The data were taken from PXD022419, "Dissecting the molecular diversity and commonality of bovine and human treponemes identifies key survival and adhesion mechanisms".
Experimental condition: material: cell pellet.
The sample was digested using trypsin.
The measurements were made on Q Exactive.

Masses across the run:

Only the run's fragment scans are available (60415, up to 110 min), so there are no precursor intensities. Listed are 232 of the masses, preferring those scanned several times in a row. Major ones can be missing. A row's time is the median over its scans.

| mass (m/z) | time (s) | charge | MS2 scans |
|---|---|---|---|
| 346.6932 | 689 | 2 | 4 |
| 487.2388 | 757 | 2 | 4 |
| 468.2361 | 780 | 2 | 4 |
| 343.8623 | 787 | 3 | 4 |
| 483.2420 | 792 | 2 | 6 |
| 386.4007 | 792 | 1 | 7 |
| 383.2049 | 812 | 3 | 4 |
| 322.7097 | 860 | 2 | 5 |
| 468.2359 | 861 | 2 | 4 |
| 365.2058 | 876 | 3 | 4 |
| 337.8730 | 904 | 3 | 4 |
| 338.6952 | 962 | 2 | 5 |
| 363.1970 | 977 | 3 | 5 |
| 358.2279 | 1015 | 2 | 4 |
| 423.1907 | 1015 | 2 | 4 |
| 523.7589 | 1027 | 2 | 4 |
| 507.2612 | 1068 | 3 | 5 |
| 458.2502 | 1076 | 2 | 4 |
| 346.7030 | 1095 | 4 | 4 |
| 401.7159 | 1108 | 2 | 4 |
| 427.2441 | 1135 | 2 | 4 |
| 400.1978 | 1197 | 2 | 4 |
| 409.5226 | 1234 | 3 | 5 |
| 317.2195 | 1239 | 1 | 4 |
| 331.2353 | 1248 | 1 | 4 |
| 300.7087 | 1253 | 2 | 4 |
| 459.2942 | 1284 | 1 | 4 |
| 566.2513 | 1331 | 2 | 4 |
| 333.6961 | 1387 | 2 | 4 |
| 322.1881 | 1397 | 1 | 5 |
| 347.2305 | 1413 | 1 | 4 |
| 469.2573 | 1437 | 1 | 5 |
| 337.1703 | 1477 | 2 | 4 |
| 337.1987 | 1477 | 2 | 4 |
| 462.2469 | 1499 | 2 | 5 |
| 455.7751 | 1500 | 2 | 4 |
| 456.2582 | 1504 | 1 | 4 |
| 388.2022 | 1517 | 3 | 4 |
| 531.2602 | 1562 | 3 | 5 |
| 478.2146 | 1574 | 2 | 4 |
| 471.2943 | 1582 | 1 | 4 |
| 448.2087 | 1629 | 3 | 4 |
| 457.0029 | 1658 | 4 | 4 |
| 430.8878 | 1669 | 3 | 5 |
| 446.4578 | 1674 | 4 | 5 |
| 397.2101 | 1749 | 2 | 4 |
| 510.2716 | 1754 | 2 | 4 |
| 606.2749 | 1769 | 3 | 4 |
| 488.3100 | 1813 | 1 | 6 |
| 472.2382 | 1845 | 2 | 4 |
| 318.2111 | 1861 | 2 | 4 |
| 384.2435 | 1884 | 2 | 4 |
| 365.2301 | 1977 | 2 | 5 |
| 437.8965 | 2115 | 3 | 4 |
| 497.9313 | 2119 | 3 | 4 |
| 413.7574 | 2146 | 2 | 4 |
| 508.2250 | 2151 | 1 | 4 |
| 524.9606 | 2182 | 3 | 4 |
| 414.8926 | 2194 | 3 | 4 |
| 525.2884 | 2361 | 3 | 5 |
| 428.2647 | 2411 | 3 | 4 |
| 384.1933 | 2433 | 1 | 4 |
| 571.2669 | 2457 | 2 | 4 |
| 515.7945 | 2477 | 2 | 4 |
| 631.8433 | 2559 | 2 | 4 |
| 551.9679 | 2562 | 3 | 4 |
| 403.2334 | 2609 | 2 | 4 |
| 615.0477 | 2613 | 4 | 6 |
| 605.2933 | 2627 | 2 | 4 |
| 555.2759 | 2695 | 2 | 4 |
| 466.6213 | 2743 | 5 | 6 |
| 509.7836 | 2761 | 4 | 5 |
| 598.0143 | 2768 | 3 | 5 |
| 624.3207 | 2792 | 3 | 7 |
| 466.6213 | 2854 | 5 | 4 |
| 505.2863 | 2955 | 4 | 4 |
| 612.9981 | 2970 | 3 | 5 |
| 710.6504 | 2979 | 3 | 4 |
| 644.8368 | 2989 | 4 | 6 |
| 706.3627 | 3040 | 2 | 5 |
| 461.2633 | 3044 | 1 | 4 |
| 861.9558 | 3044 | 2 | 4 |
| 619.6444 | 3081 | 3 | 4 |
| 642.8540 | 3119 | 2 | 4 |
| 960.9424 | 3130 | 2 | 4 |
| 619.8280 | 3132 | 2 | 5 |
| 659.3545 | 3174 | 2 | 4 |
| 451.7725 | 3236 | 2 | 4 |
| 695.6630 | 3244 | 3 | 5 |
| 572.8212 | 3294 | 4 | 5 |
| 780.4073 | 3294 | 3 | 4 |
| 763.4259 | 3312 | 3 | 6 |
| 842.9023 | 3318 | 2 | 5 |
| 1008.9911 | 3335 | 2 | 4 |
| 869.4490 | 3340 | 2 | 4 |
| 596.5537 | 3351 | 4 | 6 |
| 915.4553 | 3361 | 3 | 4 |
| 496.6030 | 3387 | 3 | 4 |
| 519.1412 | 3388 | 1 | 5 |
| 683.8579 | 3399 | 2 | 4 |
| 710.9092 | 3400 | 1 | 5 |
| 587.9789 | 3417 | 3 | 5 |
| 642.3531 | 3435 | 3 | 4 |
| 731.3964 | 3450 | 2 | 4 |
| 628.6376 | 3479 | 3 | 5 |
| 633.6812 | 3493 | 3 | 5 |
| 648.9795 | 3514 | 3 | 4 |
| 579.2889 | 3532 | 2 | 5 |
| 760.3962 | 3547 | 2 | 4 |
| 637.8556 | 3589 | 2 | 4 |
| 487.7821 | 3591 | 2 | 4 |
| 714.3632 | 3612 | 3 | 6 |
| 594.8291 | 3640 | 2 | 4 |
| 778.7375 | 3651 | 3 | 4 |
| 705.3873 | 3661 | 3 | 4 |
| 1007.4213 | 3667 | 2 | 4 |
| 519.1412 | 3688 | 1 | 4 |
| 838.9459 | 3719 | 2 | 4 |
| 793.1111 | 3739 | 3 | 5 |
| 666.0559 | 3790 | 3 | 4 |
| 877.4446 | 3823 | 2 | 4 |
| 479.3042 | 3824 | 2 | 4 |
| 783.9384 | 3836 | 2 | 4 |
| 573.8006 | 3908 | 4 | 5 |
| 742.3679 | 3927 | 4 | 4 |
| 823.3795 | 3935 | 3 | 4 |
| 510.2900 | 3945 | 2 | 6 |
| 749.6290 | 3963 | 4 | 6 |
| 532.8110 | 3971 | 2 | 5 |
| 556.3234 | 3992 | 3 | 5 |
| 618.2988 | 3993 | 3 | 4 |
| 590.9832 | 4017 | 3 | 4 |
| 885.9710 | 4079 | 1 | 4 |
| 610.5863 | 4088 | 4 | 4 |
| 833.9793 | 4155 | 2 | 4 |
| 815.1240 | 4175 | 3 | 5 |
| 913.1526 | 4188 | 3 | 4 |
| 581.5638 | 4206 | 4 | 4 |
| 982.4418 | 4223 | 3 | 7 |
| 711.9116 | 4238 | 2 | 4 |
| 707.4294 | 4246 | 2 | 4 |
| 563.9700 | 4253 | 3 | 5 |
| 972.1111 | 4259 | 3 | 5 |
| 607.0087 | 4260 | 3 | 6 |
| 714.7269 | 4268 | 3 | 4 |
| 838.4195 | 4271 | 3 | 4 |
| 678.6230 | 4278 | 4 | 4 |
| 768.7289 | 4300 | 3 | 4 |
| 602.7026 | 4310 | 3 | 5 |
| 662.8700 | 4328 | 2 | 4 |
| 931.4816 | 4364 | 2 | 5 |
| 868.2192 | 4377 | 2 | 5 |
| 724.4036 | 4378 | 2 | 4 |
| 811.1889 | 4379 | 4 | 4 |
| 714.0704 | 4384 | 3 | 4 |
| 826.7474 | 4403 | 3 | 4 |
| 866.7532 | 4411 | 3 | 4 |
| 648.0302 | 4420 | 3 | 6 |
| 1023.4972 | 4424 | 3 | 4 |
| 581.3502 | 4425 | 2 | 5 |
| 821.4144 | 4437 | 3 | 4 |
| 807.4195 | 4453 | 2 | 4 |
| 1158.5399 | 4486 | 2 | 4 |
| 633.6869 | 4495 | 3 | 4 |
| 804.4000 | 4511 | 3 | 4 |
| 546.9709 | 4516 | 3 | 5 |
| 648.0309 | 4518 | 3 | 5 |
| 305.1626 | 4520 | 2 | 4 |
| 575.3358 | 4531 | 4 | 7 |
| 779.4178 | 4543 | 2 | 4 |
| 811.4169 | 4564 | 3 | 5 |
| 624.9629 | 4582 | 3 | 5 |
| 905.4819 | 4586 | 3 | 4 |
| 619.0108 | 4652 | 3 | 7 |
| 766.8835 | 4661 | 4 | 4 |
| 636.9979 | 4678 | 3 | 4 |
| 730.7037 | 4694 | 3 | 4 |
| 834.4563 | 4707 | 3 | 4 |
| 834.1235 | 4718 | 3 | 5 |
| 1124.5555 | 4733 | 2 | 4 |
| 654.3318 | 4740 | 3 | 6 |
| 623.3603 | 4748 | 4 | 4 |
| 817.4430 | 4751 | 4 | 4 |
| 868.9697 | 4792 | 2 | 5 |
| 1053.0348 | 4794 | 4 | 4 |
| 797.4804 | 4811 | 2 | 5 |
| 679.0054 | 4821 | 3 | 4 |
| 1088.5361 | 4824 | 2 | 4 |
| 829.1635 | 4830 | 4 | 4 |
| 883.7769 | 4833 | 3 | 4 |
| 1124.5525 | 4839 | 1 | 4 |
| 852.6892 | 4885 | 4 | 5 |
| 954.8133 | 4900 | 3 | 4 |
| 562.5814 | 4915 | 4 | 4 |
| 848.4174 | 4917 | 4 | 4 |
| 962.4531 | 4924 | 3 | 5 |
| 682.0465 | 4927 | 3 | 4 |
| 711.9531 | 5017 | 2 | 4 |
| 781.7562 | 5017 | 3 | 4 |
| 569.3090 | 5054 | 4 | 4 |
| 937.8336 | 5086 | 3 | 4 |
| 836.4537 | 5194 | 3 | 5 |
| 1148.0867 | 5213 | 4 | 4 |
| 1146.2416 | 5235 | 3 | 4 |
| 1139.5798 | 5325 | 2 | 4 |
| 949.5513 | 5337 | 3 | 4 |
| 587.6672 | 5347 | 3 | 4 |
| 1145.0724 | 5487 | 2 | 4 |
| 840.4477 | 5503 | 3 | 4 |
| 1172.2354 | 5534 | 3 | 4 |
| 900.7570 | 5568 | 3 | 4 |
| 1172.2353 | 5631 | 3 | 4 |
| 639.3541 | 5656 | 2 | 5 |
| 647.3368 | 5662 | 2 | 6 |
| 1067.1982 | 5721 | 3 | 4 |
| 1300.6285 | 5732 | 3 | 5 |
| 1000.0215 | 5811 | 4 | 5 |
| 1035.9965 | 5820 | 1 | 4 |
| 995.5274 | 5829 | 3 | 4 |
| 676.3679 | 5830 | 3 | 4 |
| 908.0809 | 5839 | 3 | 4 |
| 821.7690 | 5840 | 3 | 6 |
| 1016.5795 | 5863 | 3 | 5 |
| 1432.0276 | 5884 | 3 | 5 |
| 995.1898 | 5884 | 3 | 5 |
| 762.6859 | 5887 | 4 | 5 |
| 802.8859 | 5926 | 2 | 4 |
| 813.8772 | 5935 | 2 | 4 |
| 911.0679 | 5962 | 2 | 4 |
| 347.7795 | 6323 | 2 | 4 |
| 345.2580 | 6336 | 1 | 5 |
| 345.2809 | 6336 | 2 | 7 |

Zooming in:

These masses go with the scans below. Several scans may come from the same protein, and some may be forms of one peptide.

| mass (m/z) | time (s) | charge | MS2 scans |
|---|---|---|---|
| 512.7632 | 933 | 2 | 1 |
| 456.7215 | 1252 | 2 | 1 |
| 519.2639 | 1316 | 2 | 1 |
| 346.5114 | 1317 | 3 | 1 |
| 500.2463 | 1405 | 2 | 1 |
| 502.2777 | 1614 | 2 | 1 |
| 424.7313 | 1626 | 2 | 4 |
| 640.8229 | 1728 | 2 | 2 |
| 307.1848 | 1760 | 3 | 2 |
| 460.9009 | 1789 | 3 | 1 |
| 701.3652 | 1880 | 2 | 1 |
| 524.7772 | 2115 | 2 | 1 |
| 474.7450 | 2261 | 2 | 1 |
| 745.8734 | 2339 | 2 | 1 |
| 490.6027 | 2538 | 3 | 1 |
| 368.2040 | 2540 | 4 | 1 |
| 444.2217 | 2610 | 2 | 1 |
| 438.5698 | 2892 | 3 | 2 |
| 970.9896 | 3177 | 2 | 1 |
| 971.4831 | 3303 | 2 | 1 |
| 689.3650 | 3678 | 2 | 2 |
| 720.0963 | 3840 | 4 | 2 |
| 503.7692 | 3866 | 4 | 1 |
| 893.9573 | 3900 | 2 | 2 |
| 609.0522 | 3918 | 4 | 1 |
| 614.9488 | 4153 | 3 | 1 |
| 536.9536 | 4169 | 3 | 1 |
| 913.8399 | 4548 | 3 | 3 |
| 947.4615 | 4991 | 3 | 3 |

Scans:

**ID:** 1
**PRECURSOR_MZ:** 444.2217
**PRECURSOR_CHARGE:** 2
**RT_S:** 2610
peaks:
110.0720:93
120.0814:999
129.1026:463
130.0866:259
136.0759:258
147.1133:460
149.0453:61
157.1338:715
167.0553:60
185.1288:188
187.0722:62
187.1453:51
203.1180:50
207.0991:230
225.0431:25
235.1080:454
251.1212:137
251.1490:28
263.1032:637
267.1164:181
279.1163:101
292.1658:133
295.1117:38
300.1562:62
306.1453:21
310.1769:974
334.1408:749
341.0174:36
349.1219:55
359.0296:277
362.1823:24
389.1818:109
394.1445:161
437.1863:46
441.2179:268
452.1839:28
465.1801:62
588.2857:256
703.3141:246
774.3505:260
Peak assignments:
* 120.08 = imm(F)
* 129.10 = y1-H2O
* 130.09 = y1-NH3
* 136.08 = imm(Y)
* 147.11 = y1
* 157.13 = a2
* 185.13 = b2
* 187.07 = AD internal
* 235.11 = DF-CO internal
* 251.12 = FM-CO internal
* 263.10 = DF internal
* 267.12 = MY-CO internal
* 279.12 = FM internal
* 292.17 = y2-H2O
* 295.11 = MY internal
* 300.16 = b3
* 310.18 = y2
* 334.14 = ADF internal
* 394.14 = DFM internal
* 441.22 = y3
* 465.18 = ADFM internal
* 588.29 = y4
* 703.31 = y5
* 774.35 = y6
Match: LADFMYK, 99%
Source protein: Pyruvate:ferredoxin (Flavodoxin) oxidoreductase (nifJ, A0AAE6IT83, Treponema phagedenis)

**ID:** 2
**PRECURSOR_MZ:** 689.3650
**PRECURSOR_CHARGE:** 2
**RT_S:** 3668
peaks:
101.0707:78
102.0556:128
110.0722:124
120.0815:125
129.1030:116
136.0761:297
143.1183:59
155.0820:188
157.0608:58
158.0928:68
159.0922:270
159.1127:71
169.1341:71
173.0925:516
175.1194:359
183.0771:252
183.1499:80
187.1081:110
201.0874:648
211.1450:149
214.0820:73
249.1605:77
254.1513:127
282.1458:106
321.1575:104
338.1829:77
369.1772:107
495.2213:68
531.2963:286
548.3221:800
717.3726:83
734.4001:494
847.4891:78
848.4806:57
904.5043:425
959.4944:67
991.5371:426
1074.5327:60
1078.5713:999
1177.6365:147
Peak assignments:
* 102.06 = a1
* 136.08 = imm(Y)
* 158.09 = y1-NH3
* 159.09 = imm(W)
* 159.11 = VS-CO internal
* 173.09 = a2
* 175.12 = y1
* 183.08 = b2-H2O
* 183.15 = PL-CO internal
* 187.11 = VS internal
* 201.09 = b2
* 211.15 = PL internal
* 282.15 = b3-H2O
* 321.16 = y2-NH3
* 338.18 = y2
* 369.18 = b4-H2O
* 531.30 = y4-NH3
* 548.32 = y4
* 717.37 = y5-NH3
* 734.40 = y5
* 847.49 = y6
* 904.50 = y7
* 991.54 = y8
* 1078.57 = y9
* 1177.64 = y10
Match: EAVSSGLWPLYR, 99%
Source protein: Pyruvate:ferredoxin (Flavodoxin) oxidoreductase (nifJ, A0AAE6IT83, Treponema phagedenis)

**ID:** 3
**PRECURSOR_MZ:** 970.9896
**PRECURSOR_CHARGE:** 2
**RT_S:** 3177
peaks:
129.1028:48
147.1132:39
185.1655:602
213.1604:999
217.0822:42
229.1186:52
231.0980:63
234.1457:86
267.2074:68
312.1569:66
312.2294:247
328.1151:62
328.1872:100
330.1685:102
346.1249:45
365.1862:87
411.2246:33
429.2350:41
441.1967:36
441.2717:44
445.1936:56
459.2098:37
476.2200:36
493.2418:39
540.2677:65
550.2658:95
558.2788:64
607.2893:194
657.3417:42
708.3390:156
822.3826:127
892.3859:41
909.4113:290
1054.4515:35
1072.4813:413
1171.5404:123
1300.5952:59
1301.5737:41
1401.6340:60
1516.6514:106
Peak assignments:
* 129.10 = y1-H2O
* 147.11 = y1
* 185.17 = a2
* 213.16 = b2
* 217.08 = DT internal
* 229.12 = LD internal
* 231.10 = TE internal
* 234.15 = y2
* 312.16 = LDT-H2O internal
* 312.23 = b3
* 328.12 = DTE-H2O internal
* 328.19 = VLD internal
* 330.17 = LDT internal
* 346.12 = DTE internal
* 365.19 = y3
* 429.24 = VLDT internal
* 441.27 = LVLD internal
* 445.19 = DTEV internal
* 459.21 = LDTE internal
* 476.22 = y4-NH3
* 493.24 = y4
* 550.27 = y5
* 607.29 = y6
* 708.34 = y7
* 822.38 = y8
* 892.39 = y9-NH3
* 909.41 = y9
* 1072.48 = y10
* 1171.54 = y11
* 1300.60 = y12
* 1401.63 = y13
* 1516.65 = y14
Match: VLVLDTEVYSNTGGQMSK, 99%
Source protein: Pyruvate:ferredoxin (Flavodoxin) oxidoreductase (nifJ, A0AAE6IT83, Treponema phagedenis)

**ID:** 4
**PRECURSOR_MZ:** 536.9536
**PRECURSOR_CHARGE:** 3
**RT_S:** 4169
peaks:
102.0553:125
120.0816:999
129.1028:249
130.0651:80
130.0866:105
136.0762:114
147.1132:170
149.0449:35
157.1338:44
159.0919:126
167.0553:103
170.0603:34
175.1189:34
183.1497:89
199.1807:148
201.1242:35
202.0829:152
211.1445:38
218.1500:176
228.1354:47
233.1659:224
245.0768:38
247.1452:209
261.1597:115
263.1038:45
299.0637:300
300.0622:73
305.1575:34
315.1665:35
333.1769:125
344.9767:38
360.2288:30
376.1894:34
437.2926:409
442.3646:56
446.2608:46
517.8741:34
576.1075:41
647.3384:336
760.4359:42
Peak assignments: no assignments
Match: none found

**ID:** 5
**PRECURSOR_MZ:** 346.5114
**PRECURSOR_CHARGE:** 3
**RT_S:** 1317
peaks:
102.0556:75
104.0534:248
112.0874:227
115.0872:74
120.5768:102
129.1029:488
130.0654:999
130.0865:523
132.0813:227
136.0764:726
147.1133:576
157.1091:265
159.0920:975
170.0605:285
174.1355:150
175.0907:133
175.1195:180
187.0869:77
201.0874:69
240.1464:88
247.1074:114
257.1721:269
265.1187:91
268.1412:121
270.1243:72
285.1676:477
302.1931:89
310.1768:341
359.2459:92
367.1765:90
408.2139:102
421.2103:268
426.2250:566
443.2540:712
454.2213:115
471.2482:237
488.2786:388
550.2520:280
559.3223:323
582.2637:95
Peak assignments:
* 102.06 = imm(E)
* 112.09 = imm(R-NH3)
* 129.10 = y1-H2O
* 130.09 = y1-NH3
* 136.08 = imm(Y)
* 147.11 = y1
* 159.09 = imm(W)
* 257.17 = a2
* 268.14 = b2-NH3
* 285.17 = b2
* 310.18 = y2
* 421.21 = y3-H2O
* 443.25 = a3
* 454.22 = b3-NH3
* 471.25 = b3
* 550.25 = y4-NH3
Match: RQWQEYK, 99%
Source protein: Pyruvate:ferredoxin (Flavodoxin) oxidoreductase (nifJ, A0AAE6IT83, Treponema phagedenis)

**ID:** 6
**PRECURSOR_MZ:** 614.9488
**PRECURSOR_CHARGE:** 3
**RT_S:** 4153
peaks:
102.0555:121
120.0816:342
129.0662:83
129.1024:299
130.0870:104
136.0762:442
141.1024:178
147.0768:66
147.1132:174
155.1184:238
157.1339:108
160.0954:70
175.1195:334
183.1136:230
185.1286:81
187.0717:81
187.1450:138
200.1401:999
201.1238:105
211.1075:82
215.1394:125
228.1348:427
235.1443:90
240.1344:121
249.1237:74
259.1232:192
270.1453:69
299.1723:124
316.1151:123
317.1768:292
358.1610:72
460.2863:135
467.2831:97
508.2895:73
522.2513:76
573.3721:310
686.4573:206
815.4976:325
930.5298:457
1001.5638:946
Peak assignments:
* 136.08 = imm(Y)
* 175.12 = y1
* 201.12 = a2
* 211.11 = b2-H2O
* 508.29 = y4
Match: DLGMMAM(+15.99)SYGYVYVAR, 25% or DLGMM(+15.99)AMSYGYVYVAR, 20% or DLGM(+15.99)MAMSYGYVYVAR, 15% or anything else, 40%
Source protein: Pyruvate:ferredoxin (Flavodoxin) oxidoreductase (nifJ, A0AAE6IT83, Treponema phagedenis), if the peptide is right
Likely co-fragmented peptide: NLADEIITLAR [z=2] - b2 228.13, b3 299.17, y4 460.29, y5 573.37, y6 686.46, y7 815.50, y8 930.53, y9 1001.56

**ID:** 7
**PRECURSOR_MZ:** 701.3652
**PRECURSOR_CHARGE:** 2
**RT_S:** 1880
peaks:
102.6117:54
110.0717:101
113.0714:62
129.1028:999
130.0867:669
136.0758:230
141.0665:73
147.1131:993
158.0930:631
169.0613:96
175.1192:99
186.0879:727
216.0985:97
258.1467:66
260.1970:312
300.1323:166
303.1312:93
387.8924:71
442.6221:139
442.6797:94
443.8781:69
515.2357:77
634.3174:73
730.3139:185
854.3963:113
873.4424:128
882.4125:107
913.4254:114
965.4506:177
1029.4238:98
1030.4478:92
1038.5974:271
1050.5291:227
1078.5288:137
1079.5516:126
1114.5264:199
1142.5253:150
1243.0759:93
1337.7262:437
Peak assignments:
* 129.10 = y1-H2O
* 130.09 = y1-NH3
* 147.11 = y1
* 158.09 = a2
* 169.06 = b2-NH3
* 186.09 = b2
* 260.20 = y2
* 300.13 = b3
* 882.41 = b8
* 965.45 = b9-CH4SO
* 1038.60 = y9-CH4SO
* 1078.53 = b10-CH4SO
* 1114.53 = a10
* 1142.53 = b10
Match: NANPERAEM(+15.99)LLK, 99%
Source protein: Pyruvate:ferredoxin (Flavodoxin) oxidoreductase (nifJ, A0AAE6IT83, Treponema phagedenis)

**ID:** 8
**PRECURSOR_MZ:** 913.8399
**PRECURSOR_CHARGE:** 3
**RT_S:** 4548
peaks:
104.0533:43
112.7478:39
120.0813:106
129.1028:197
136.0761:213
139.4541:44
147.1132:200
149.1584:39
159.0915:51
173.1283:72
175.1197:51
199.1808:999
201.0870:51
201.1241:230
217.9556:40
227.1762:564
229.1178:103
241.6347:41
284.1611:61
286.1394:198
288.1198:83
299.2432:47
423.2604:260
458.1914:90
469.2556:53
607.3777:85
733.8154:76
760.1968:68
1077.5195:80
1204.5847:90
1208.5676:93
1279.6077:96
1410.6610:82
Peak assignments: no assignments
Match: not identified

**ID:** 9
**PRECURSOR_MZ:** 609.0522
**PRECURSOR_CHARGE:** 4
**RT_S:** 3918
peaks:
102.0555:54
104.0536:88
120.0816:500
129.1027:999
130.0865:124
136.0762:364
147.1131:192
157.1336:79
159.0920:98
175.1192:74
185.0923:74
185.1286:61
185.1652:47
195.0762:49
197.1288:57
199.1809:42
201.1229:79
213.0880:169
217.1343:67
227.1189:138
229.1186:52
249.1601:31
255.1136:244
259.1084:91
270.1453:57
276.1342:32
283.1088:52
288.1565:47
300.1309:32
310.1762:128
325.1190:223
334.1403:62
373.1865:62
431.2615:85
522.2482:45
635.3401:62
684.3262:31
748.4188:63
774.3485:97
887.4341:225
Against scan 1, the neutral mass is about 1545.75 Da heavier. Recurring here: that scan's y1, y2 and y6.
Peak assignments:
* 102.06 = imm(E)
* 104.05 = imm(M)
* 120.08 = imm(F)
* 129.10 = y1-H2O
* 130.09 = y1-NH3
* 136.08 = imm(Y)
* 147.11 = y1
* 195.08 = b2-NH3
* 310.18 = y2
* 334.14 = ADF internal
* 373.19 = PFQ internal
* 774.35 = y6
* 887.43 = y7
Match: NPFQLDSKEPDFKLADFMYK, 60% or anything else, 40%
Source protein: Pyruvate:ferredoxin (Flavodoxin) oxidoreductase (nifJ, A0AAE6IT83, Treponema phagedenis), if the peptide is right

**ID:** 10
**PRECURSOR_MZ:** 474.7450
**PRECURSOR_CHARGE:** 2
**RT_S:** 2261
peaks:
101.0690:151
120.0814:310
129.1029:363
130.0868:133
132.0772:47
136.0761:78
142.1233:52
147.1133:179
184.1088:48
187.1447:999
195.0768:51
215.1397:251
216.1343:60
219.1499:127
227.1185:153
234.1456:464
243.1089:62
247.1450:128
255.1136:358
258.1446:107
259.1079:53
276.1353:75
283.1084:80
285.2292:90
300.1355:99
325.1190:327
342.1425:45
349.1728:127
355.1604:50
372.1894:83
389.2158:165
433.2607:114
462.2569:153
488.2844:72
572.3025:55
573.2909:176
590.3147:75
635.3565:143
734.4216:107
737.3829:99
Peak assignments:
* 120.08 = imm(F)
* 129.10 = y1-H2O
* 130.09 = y1-NH3
* 147.11 = y1
* 184.11 = a2
* 195.08 = b2-NH3
* 216.13 = y2-H2O
* 234.15 = y2
* 342.14 = b3-NH3
* 349.17 = y3
* 462.26 = y4
* 572.30 = y5-H2O
* 573.29 = y5-NH3
* 590.31 = y5
* 737.38 = y6
Match: NPFQLDSK, 99%
Source protein: Pyruvate:ferredoxin (Flavodoxin) oxidoreductase (nifJ, A0AAE6IT83, Treponema phagedenis)
Likely co-fragmented peptide: TLVFVNQK [z=2] - b2 215.14, y3 389.22, y4 488.28, y5 635.36, y6 734.42

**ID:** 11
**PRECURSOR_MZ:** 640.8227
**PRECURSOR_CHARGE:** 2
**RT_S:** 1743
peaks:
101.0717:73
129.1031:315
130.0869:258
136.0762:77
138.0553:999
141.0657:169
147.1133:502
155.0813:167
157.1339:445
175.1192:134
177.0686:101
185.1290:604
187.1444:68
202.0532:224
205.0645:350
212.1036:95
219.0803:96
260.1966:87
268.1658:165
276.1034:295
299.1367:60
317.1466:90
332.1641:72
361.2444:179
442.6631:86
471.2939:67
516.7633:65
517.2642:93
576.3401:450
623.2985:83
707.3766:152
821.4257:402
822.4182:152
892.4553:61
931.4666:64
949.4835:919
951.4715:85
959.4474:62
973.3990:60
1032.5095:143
Peak assignments:
* 101.07 = imm(Q)
* 129.10 = y1-H2O
* 130.09 = y1-NH3
* 147.11 = y1
* 157.13 = a2
* 177.07 = M(+15.99)G-CO internal
* 185.13 = b2
* 205.06 = M(+15.99)G internal
* 219.08 = AM(+15.99) internal
* 260.20 = y2
* 268.17 = b3-CH4SO
* 276.10 = AM(+15.99)G internal
* 299.14 = SQT-H2O internal
* 317.15 = SQT internal
* 332.16 = b3
* 361.24 = y3
* 471.29 = y4-H2O
* 576.34 = y5
* 707.38 = y6
* 821.43 = y7
* 892.46 = y8
* 931.47 = y9-H2O
* 949.48 = y9
* 1032.51 = y10-CH4SO
Match: IAM(+15.99)GANMSQTIK, 99%
Source protein: Pyruvate:ferredoxin (Flavodoxin) oxidoreductase (nifJ, A0AAE6IT83, Treponema phagedenis)

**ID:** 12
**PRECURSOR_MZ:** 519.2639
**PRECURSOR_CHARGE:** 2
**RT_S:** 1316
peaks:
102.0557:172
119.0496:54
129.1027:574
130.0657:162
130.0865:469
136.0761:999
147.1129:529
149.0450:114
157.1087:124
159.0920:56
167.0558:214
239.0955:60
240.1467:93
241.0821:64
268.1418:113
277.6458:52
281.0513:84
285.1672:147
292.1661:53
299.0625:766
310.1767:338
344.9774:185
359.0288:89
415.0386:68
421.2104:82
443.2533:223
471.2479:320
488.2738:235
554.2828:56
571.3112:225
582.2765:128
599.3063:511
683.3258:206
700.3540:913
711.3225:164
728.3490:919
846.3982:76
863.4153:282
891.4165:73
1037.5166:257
Same neutral mass as scan 5, at another charge and at about the same time. The peaks in common include that scan's b2, b3, y1 and y2.
Peak assignments:
* 102.06 = imm(E)
* 129.10 = y1-H2O
* 130.09 = y1-NH3
* 136.08 = imm(Y)
* 147.11 = y1
* 159.09 = imm(W)
* 268.14 = b2-NH3
* 285.17 = b2
* 292.17 = y2-H2O
* 310.18 = y2
* 421.21 = y3-H2O
* 443.25 = a3
* 471.25 = b3
* 571.31 = a4
* 582.28 = b4-NH3
* 599.31 = b4
* 700.35 = a5
* 711.32 = b5-NH3
* 728.35 = b5
* 863.42 = a6
* 891.42 = b6
* 1037.52 = parent
Match: RQWQEYK, 99%
Source protein: Pyruvate:ferredoxin (Flavodoxin) oxidoreductase (nifJ, A0AAE6IT83, Treponema phagedenis)

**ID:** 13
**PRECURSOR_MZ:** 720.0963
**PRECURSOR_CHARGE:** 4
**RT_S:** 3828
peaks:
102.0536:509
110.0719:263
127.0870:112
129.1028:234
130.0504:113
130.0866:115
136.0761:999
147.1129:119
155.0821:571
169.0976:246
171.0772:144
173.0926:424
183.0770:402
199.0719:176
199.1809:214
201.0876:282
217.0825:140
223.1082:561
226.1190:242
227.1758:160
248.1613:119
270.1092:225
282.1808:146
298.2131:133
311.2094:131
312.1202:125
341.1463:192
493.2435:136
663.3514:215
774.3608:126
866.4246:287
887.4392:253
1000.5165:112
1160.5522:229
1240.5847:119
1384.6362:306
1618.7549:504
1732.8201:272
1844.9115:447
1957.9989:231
Peak assignments:
* 102.05 = a1
* 110.07 = imm(H)
* 127.09 = GP-CO internal
* 129.10 = y1-H2O
* 130.09 = y1-NH3
* 136.08 = imm(Y)
* 147.11 = y1
* 155.08 = GP internal
* 169.10 = PA internal
* 173.09 = a2
* 183.08 = b2-H2O
* 199.07 = ES-H2O internal
* 199.18 = II-CO internal
* 201.09 = b2
* 217.08 = ES internal
* 226.12 = GPA internal
* 227.18 = II internal
* 248.16 = y2
* 270.11 = DGP internal
* 282.18 = PAI internal
* 298.21 = AII internal
* 312.12 = b3-H2O
* 341.15 = DGPA internal
* 493.24 = y4
* 663.35 = y6
* 774.36 = y13++
* 866.42 = y15++
* 887.44 = y8
* 1000.52 = y9
* 1160.55 = y10
* 1384.64 = y12
* 1618.75 = y14
* 1844.91 = y16
* 1958.00 = y17
Match: EAESYDGPAIIIAYSHC(+57.02)ISHGINMTK, 99%
Source protein: Pyruvate:ferredoxin (Flavodoxin) oxidoreductase (nifJ, A0AAE6IT83, Treponema phagedenis)

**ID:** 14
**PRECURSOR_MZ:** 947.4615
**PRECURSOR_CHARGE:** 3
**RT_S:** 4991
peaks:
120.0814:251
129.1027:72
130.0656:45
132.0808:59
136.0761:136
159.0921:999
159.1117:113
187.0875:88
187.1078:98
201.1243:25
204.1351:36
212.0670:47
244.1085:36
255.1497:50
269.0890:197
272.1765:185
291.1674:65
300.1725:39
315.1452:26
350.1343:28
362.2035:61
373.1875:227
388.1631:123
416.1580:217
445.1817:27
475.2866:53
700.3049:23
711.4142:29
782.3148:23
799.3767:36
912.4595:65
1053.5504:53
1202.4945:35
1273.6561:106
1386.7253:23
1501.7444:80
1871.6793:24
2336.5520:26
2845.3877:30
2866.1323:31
Peak assignments:
* 120.08 = imm(F)
* 129.10 = y1-H2O
* 136.08 = imm(Y)
* 159.09 = imm(W)
* 159.11 = a2
* 187.11 = b2
* 204.14 = y2
* 244.11 = GW internal
* 272.18 = WI-CO internal
* 291.17 = y3
* 300.17 = WI internal
* 315.15 = GWA internal
* 350.13 = AYD internal
* 362.20 = y4
* 373.19 = b3
* 416.16 = GDGW internal
* 475.29 = y5
* 711.41 = y7
* 1273.66 = y13
* 1386.73 = y14
* 1501.74 = y15
Match: SVWIFGGDGWAYDIGYGGLDHVLASGK, 90%
Source protein: Pyruvate:ferredoxin (Flavodoxin) oxidoreductase (nifJ, A0AAE6IT83, Treponema phagedenis)

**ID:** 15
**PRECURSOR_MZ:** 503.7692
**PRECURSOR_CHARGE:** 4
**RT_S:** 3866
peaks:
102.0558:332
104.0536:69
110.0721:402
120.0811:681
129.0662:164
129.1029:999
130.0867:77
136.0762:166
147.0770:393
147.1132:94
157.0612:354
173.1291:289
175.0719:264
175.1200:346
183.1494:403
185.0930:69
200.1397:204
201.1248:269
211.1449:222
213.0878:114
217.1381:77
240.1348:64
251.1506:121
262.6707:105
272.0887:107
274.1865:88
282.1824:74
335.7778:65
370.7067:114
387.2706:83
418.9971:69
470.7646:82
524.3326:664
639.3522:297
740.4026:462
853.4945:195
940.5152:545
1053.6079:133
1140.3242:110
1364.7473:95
Peak assignments:
* 102.06 = imm(E)
* 104.05 = imm(M)
* 110.07 = imm(H)
* 147.08 = a2
* 157.06 = b2-H2O
* 173.13 = LS-CO internal
* 175.07 = b2
* 175.12 = y1
* 183.15 = PL-CO internal
* 185.09 = DP-CO internal
* 200.14 = AK internal
* 201.12 = LS internal
* 211.14 = PL internal
* 213.09 = DP internal
* 251.15 = HL internal
* 262.67 = y4++
* 272.09 = b3-H2O
* 274.19 = y2
* 282.18 = PLA internal
* 370.71 = y6++
* 387.27 = y3
* 470.76 = y8++
* 524.33 = y4
* 639.35 = y5
* 740.40 = y6
* 853.49 = y7
* 940.52 = y8
* 1053.61 = y9
Match: SSDPLAKEMLSLTDHLVR, 99%
Source protein: Pyruvate:ferredoxin (Flavodoxin) oxidoreductase (nifJ, A0AAE6IT83, Treponema phagedenis)

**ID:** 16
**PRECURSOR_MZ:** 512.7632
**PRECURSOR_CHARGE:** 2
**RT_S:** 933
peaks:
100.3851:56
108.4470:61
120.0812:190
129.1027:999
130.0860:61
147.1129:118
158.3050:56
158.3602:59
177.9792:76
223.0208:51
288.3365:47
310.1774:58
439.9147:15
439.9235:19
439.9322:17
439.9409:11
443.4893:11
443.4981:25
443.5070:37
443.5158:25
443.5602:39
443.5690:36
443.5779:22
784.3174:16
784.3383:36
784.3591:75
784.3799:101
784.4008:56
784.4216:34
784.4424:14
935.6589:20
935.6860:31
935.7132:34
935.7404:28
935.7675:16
Peak assignments: no assignments
Match: no reliable match

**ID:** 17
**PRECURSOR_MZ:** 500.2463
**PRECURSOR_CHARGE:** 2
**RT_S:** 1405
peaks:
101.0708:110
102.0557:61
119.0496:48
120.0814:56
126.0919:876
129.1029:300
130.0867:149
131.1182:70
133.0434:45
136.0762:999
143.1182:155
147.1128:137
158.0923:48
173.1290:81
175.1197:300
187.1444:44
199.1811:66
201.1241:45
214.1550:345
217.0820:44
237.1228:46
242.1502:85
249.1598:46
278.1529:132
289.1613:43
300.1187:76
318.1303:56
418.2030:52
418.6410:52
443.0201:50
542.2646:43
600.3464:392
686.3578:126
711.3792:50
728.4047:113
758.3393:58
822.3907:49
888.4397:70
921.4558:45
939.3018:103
Peak assignments: no assignments
Match: no reliable match

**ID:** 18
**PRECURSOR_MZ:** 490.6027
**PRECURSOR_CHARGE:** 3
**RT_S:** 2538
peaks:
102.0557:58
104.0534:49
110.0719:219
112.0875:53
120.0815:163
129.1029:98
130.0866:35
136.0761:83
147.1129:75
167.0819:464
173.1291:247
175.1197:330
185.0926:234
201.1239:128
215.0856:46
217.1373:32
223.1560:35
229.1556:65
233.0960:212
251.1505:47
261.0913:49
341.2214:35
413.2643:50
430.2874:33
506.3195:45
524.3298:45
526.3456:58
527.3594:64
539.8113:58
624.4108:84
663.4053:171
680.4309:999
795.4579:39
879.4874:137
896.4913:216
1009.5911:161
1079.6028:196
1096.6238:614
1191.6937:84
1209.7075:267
Peak assignments:
* 102.06 = a1
* 104.05 = imm(M)
* 110.07 = imm(H)
* 112.09 = imm(R-NH3)
* 173.13 = LS-CO internal
* 175.12 = y1
* 201.12 = LS internal
* 223.16 = HL-CO internal
* 233.10 = a2
* 251.15 = HL internal
* 261.09 = b2
* 413.26 = y3-NH3
* 430.29 = y3
* 506.32 = HLVR internal
* 526.35 = y4-NH3
* 539.81 = y9-H2O++
* 663.41 = y5-NH3
* 680.43 = y5
* 795.46 = y6
* 879.49 = y7-NH3
* 1009.59 = y8
* 1079.60 = y9-NH3
* 1096.62 = y9
* 1191.69 = y10-H2O
* 1209.71 = y10
Match: EMLSLTDHLVRR, 99%
Source protein: Pyruvate:ferredoxin (Flavodoxin) oxidoreductase (nifJ, A0AAE6IT83, Treponema phagedenis)

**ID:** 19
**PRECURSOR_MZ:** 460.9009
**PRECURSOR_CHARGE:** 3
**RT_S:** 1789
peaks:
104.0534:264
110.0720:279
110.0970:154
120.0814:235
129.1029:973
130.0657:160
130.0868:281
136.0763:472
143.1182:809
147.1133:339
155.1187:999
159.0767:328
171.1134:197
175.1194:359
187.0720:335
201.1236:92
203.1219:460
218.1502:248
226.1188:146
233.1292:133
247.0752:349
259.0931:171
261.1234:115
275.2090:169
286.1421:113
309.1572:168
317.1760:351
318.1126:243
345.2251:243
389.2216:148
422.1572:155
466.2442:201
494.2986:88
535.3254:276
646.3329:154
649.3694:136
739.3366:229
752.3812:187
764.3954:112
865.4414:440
Peak assignments:
* 104.05 = imm(M)
* 129.10 = y1-H2O
* 130.09 = y1-NH3
* 136.08 = imm(Y)
* 147.11 = y1
* 203.12 = a2
* 275.21 = y2
* 286.14 = DAV internal
* 318.11 = MDA internal
* 389.22 = PYK internal
* 535.33 = y4
* 649.37 = y5
* 764.40 = y6
* 865.44 = y7
Match: VMDAVTDNPYKK, 99%
Source protein: Lipoprotein (FUT82_16435, A0A0B7GYT7, Treponema phagedenis)

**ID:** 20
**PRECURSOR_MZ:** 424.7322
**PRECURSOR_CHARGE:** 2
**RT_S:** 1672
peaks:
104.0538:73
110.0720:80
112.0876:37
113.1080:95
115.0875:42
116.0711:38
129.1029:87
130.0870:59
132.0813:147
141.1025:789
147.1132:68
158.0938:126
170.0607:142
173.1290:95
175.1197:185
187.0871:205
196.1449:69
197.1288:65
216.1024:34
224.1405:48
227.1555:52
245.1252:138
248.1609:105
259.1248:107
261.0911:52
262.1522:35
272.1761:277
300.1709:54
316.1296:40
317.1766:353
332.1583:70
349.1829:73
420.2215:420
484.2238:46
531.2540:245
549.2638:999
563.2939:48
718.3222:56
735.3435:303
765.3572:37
Peak assignments:
* 104.05 = imm(M)
* 129.10 = y1-H2O
* 130.09 = y1-NH3
* 147.11 = y1
* 224.14 = b2-H2O
* 248.16 = y2
* 484.22 = b4-H2O
Match: QLMEVTK, 90%
Source protein: Lipoprotein (FUT82_16435, A0A0B7GYT7, Treponema phagedenis)
Likely co-fragmented peptide: LWEASSR [z=2] - y1 175.12, y2 262.15, b2 300.17, y3 349.18, y4 420.22, y5 549.26, y6 735.34

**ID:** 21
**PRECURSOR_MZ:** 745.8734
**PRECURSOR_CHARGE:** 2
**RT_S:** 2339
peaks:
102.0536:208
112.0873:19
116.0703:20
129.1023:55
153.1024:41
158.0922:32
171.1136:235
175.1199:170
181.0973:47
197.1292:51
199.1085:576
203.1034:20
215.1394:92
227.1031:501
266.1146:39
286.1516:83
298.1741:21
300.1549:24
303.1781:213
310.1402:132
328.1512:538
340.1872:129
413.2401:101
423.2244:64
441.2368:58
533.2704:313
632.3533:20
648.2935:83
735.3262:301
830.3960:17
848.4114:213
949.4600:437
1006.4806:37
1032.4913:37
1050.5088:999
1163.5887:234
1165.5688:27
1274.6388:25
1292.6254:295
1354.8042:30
Peak assignments:
* 112.09 = imm(R-NH3)
* 158.09 = y1-NH3
* 171.11 = a2
* 175.12 = y1
* 181.10 = b2-H2O
* 197.13 = IT-H2O internal
* 199.11 = b2
* 203.10 = TT internal
* 215.14 = IT internal
* 227.10 = PE internal
* 286.15 = y2-NH3
* 300.15 = a3
* 303.18 = y2
* 310.14 = b3-H2O
* 328.15 = b3
* 340.19 = PEI internal
* 413.24 = a4
* 423.22 = b4-H2O
* 441.24 = b4
* 533.27 = y4
* 648.29 = y5
* 735.33 = y6
* 830.40 = y7-H2O
* 848.41 = y7
* 949.46 = y8
* 1032.49 = y9-H2O
* 1050.51 = y9
* 1163.59 = y10
* 1274.64 = y11-H2O
* 1292.63 = y11
Match: TPEITTLSDTEQR, 99%
Source protein: S-methyl-5-thioribose kinase (mtnK, A0A0B7GTS0, Treponema phagedenis)

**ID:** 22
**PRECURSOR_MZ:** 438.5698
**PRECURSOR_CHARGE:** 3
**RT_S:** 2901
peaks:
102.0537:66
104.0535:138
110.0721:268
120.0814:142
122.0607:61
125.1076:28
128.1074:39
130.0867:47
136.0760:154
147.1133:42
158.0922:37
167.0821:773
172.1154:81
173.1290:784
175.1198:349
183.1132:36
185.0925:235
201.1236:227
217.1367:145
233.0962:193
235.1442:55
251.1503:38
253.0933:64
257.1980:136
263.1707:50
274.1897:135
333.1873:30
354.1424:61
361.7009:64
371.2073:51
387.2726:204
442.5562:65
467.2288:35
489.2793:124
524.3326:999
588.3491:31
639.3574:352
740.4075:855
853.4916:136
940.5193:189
Compared with scan 18, the neutral mass is about 156.10 Da lighter. Shared peaks include that scan's y1. Shifted by that mass: that scan's y3 to 274.19 (y2 here), y5 to 524.33 (y4 here), y6 to 639.36 (y5 here), y8 to 853.49 (y7 here), y9 to 940.52 (y8 here).
Peak assignments:
* 102.05 = a1
* 104.05 = imm(M)
* 110.07 = imm(H)
* 158.09 = y1-NH3
* 173.13 = LS-CO internal
* 175.12 = y1
* 183.11 = LS-H2O internal
* 201.12 = LS internal
* 233.10 = a2
* 251.15 = HL internal
* 253.09 = DH internal
* 274.19 = y2
* 354.14 = TDH internal
* 361.70 = y6-H2O++
* 387.27 = y3
* 467.23 = LTDH internal
* 524.33 = y4
* 639.36 = y5
* 740.41 = y6
* 853.49 = y7
* 940.52 = y8
Match: EMLSLTDHLVR, 99%
Source protein: Pyruvate:ferredoxin (Flavodoxin) oxidoreductase (nifJ, A0AAE6IT83, Treponema phagedenis)

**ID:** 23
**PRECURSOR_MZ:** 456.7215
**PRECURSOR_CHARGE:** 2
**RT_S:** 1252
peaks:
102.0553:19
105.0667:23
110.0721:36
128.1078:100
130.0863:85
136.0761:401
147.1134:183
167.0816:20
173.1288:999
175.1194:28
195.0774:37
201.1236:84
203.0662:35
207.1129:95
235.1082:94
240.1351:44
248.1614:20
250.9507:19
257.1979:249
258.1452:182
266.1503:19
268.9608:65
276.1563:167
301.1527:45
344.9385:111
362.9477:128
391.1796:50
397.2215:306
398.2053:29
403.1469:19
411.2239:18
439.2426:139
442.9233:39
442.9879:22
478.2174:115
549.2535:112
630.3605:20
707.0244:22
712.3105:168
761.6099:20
Peak assignments:
* 102.06 = imm(E)
* 130.09 = y1-NH3
* 136.08 = imm(Y)
* 147.11 = y1
* 173.13 = a2
* 201.12 = b2
* 203.07 = SD internal
* 207.11 = YA-CO internal
* 235.11 = YA internal
* 258.15 = y2-H2O
* 276.16 = y2
* 391.18 = y3
* 403.15 = ASDE internal
* 478.22 = y4
* 549.25 = y5
* 712.31 = y6
Match: SIYASDEK, 99%
Source protein: Lipoprotein (FUT82_16435, A0A0B7GYT7, Treponema phagedenis)

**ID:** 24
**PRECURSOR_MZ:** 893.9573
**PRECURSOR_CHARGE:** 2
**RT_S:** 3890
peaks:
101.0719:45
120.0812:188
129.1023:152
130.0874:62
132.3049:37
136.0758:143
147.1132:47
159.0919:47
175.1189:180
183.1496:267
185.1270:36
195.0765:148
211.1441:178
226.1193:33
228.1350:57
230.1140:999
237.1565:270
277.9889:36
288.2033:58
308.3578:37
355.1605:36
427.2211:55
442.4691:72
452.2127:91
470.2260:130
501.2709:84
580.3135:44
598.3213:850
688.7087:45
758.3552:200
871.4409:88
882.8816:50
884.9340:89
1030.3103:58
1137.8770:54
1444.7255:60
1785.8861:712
Peak assignments:
* 101.07 = imm(Q)
* 120.08 = imm(F)
* 129.10 = y1-H2O
* 130.09 = y1-NH3
* 147.11 = y1
* 183.15 = LP-CO internal
* 211.14 = LP internal
* 226.12 = PQ internal
* 230.11 = b2
* 355.16 = PQE internal
* 427.22 = y7-H2O++
* 501.27 = y4
* 580.31 = y5-H2O
* 598.32 = y5
* 758.36 = y6
* 871.44 = y7
* 1444.73 = y12
Match: TQLPLTDFIC(+57.02)PPQEK, 99%
Source protein: S-methyl-5-thioribose kinase (mtnK, A0A0B7GTS0, Treponema phagedenis)

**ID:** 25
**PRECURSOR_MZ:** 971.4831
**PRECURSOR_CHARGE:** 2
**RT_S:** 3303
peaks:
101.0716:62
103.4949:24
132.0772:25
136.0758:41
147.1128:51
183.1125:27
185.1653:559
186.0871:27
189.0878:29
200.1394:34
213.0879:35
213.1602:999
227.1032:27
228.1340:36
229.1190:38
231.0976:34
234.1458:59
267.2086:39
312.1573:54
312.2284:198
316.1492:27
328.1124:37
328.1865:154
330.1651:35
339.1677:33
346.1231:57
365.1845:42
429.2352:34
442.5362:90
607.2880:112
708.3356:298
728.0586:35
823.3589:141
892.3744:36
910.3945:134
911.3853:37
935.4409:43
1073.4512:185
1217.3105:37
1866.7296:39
Against scan 3, this peptide measures about 0.99 Da heavier. Shared peaks include that scan's b2, b3, y1, y2, y3, y6 and y7. Moved by the same mass: scan 3's y8 to 823.36, y9 to 910.39, y10 to 1073.45.
Peak assignments:
* 101.07 = imm(Q)
* 136.08 = imm(Y)
* 147.11 = y1
* 185.17 = a2
* 186.09 = GQ internal
* 213.09 = TE-H2O internal
* 213.16 = b2
* 229.12 = LD internal
* 231.10 = TE internal
* 234.15 = y2
* 312.16 = LDT-H2O internal
* 312.23 = b3
* 328.11 = DTE-H2O internal
* 328.19 = VLD internal
* 330.17 = LDT internal
* 346.12 = DTE internal
* 365.18 = y3
* 429.24 = VLDT internal
* 607.29 = y6
* 708.34 = y7
* 823.36 = y8
* 910.39 = y9
* 1073.45 = y10
Match: VLVLDTEVYSN(+0.98)TGGQMSK, 99%
Source protein: Pyruvate:ferredoxin (Flavodoxin) oxidoreductase (nifJ, A0AAE6IT83, Treponema phagedenis)

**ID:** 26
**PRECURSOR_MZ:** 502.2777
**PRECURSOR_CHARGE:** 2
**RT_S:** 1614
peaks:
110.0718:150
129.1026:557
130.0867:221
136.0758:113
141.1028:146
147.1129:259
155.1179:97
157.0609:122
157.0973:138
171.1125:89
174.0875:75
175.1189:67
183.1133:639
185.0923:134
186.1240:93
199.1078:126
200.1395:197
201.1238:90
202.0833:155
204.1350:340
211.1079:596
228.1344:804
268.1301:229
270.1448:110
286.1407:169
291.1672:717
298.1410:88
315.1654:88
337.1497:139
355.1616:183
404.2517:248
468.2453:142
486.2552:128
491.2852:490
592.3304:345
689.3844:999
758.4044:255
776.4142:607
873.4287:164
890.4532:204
Peak assignments:
* 129.10 = y1-H2O
* 130.09 = y1-NH3
* 147.11 = y1
* 157.10 = SP-CO internal
* 171.11 = PT-CO internal
* 174.09 = NS-CO internal
* 183.11 = SL-H2O internal
* 185.09 = SP internal
* 186.12 = y2-H2O
* 199.11 = PT internal
* 200.14 = a2
* 201.12 = SL internal
* 202.08 = NS internal
* 204.14 = y2
* 211.11 = b2-NH3
* 228.13 = b2
* 268.13 = SPT-H2O internal
* 286.14 = SPT internal
* 291.17 = y3
* 298.14 = b3-NH3
* 315.17 = b3
* 404.25 = y4
* 486.26 = PTSLS internal
* 491.29 = y5
* 592.33 = y6
* 689.38 = y7
* 758.40 = y8-H2O
* 776.41 = y8
* 873.43 = y9-NH3
* 890.45 = y9
Match: LNSPTSLSGK, 99%
Source protein: Lipoprotein (FUT82_16435, A0A0B7GYT7, Treponema phagedenis)

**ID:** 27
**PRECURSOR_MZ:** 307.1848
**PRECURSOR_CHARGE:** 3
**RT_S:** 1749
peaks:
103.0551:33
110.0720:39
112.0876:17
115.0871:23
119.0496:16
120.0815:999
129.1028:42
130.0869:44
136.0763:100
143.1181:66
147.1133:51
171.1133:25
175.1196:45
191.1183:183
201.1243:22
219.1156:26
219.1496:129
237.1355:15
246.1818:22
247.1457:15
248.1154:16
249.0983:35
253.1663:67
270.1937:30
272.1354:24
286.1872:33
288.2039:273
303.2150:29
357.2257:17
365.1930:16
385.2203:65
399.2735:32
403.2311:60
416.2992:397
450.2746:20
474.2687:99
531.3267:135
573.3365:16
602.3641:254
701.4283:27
Peak assignments:
* 112.09 = imm(R-NH3)
* 120.08 = imm(F)
* 129.10 = y1-H2O
* 130.09 = y1-NH3
* 143.12 = VA-CO internal
* 147.11 = y1
* 171.11 = VA internal
* 191.12 = a2
* 219.12 = b2
* 219.15 = FV-CO internal
* 247.15 = FV internal
* 270.19 = LR internal
* 286.19 = y2-NH3
* 303.22 = y2
* 385.22 = DLR internal
* 399.27 = y3-NH3
* 416.30 = y3
* 531.33 = y4
* 602.36 = y5
* 701.43 = y6
Match: AFVADLRK, 99%
Source protein: Pyruvate:ferredoxin (Flavodoxin) oxidoreductase (nifJ, A0AAE6IT83, Treponema phagedenis)

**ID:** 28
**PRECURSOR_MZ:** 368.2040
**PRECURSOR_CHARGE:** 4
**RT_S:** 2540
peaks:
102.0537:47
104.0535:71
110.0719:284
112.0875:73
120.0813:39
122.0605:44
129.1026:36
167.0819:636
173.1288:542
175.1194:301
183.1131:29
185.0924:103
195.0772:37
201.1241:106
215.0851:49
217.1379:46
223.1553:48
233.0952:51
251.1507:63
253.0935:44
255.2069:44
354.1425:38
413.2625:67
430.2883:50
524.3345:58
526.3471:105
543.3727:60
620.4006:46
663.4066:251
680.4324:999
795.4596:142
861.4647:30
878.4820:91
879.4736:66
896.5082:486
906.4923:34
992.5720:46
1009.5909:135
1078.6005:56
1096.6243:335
The same neutral mass as scan 18, at another charge and at about the same time. Shared peaks include scan 18's y1, y3, y5, y6, y8 and y9.
Peak assignments:
* 102.05 = a1
* 104.05 = imm(M)
* 110.07 = imm(H)
* 112.09 = imm(R-NH3)
* 173.13 = LS-CO internal
* 175.12 = y1
* 183.11 = LS-H2O internal
* 201.12 = LS internal
* 223.16 = HL-CO internal
* 233.10 = a2
* 251.15 = HL internal
* 253.09 = DH internal
* 354.14 = TDH internal
* 413.26 = y3-NH3
* 430.29 = y3
* 526.35 = y4-NH3
* 543.37 = y4
* 663.41 = y5-NH3
* 680.43 = y5
* 795.46 = y6
* 879.47 = y7-NH3
* 896.51 = y7
* 992.57 = y8-NH3
* 1009.59 = y8
* 1096.62 = y9
Match: EMLSLTDHLVRR, 99%
Source protein: Pyruvate:ferredoxin (Flavodoxin) oxidoreductase (nifJ, A0AAE6IT83, Treponema phagedenis)

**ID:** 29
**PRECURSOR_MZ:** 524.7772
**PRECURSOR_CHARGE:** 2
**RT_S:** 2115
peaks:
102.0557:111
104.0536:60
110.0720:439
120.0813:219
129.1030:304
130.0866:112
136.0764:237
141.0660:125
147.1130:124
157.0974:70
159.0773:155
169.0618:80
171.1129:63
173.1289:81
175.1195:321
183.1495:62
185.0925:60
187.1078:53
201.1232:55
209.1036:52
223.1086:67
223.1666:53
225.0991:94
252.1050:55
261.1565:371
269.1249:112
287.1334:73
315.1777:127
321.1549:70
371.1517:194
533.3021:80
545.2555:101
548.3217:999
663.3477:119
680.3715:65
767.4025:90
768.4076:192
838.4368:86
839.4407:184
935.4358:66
Peak assignments:
* 136.08 = imm(Y)
* 169.06 = b2-NH3
* 175.12 = y1
* 269.12 = b3-H2O
* 287.13 = b3
* 321.15 = y2-NH3
* 548.32 = y4
* 663.35 = y5
Match: ANTVDPLYR, 99%
Source protein: S-methyl-5-thioribose kinase (mtnK, A0A0B7GTS0, Treponema phagedenis)
Likely co-fragmented peptide: SAPSYSHASFASISR [z=3] - b2 159.08, y5 533.30, y6 680.37, y7 767.40, y8 838.44

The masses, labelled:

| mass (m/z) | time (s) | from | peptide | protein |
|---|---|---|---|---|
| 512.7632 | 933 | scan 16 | unassigned | - |
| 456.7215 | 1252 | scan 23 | SIYASDEK | Lipoprotein (A0A0B7GYT7) |
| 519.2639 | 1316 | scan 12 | RQWQEYK | nifJ |
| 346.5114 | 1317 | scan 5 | RQWQEYK | nifJ |
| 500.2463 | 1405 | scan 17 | unassigned | - |
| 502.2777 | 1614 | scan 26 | LNSPTSLSGK | Lipoprotein (A0A0B7GYT7) |
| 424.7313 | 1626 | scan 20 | QLMEVTK | Lipoprotein (A0A0B7GYT7) |
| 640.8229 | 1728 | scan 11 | IAM(+15.99)GANMSQTIK | nifJ |
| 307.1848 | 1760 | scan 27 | AFVADLRK | nifJ |
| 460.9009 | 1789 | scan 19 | VMDAVTDNPYKK | Lipoprotein (A0A0B7GYT7) |
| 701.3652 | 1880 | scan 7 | NANPERAEM(+15.99)LLK | nifJ |
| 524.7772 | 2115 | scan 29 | ANTVDPLYR | mtnK |
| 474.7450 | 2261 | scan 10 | NPFQLDSK | nifJ |
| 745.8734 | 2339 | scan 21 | TPEITTLSDTEQR | mtnK |
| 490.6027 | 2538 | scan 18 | EMLSLTDHLVRR | nifJ |
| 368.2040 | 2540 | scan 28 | EMLSLTDHLVRR | nifJ |
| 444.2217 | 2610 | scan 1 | LADFMYK | nifJ |
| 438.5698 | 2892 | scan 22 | EMLSLTDHLVR | nifJ |
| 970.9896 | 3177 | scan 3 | VLVLDTEVYSNTGGQMSK | nifJ |
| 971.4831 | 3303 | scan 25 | VLVLDTEVYSN(+0.98)TGGQMSK | nifJ |
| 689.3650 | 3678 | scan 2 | EAVSSGLWPLYR | nifJ |
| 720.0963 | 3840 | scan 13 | EAESYDGPAIIIAYSHC(+57.02)ISHGINMTK | nifJ |
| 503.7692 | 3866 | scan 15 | SSDPLAKEMLSLTDHLVR | nifJ |
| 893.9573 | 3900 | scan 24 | TQLPLTDFIC(+57.02)PPQEK | mtnK |
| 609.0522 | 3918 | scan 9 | NPFQLDSKEPDFKLADFMYK (uncertain) | nifJ, if the peptide is right |
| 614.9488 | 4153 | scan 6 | DLGMMAM(+15.99)SYGYVYVAR (only a guess) | nifJ, if the peptide is right |
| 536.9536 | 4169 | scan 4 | unassigned | - |
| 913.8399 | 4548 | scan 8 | unassigned | - |
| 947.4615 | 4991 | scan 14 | SVWIFGGDGWAYDIGYGGLDHVLASGK | nifJ |

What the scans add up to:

- Scans 1, 2, 3, 5, 7, 10, 11, 12, 13, 14, 15, 18, 22, 25, 27 and 28: 13 peptides of Pyruvate:ferredoxin (Flavodoxin) oxidoreductase (nifJ, A0AAE6IT83, Treponema phagedenis). These scans cover residues 940-947, 952-997, 1001-1018, 1055-1066, 1070-1095, 1102-1113, 1124-1131, 1137-1143, 1152-1163 and 1171-1177 of its 1184 residues. Scans 6 and 9 may belong here too.
- Scans 19, 20, 23 and 26: 4 peptides of Lipoprotein (FUT82_16435, A0A0B7GYT7, Treponema phagedenis). These scans cover residues 65-81 and 138-157 of its 186 residues.
- Scans 21, 24 and 29: 3 peptides of S-methyl-5-thioribose kinase (mtnK, A0A0B7GTS0, Treponema phagedenis). These scans cover residues 142-156, 311-319 and 353-365 of its 382 residues.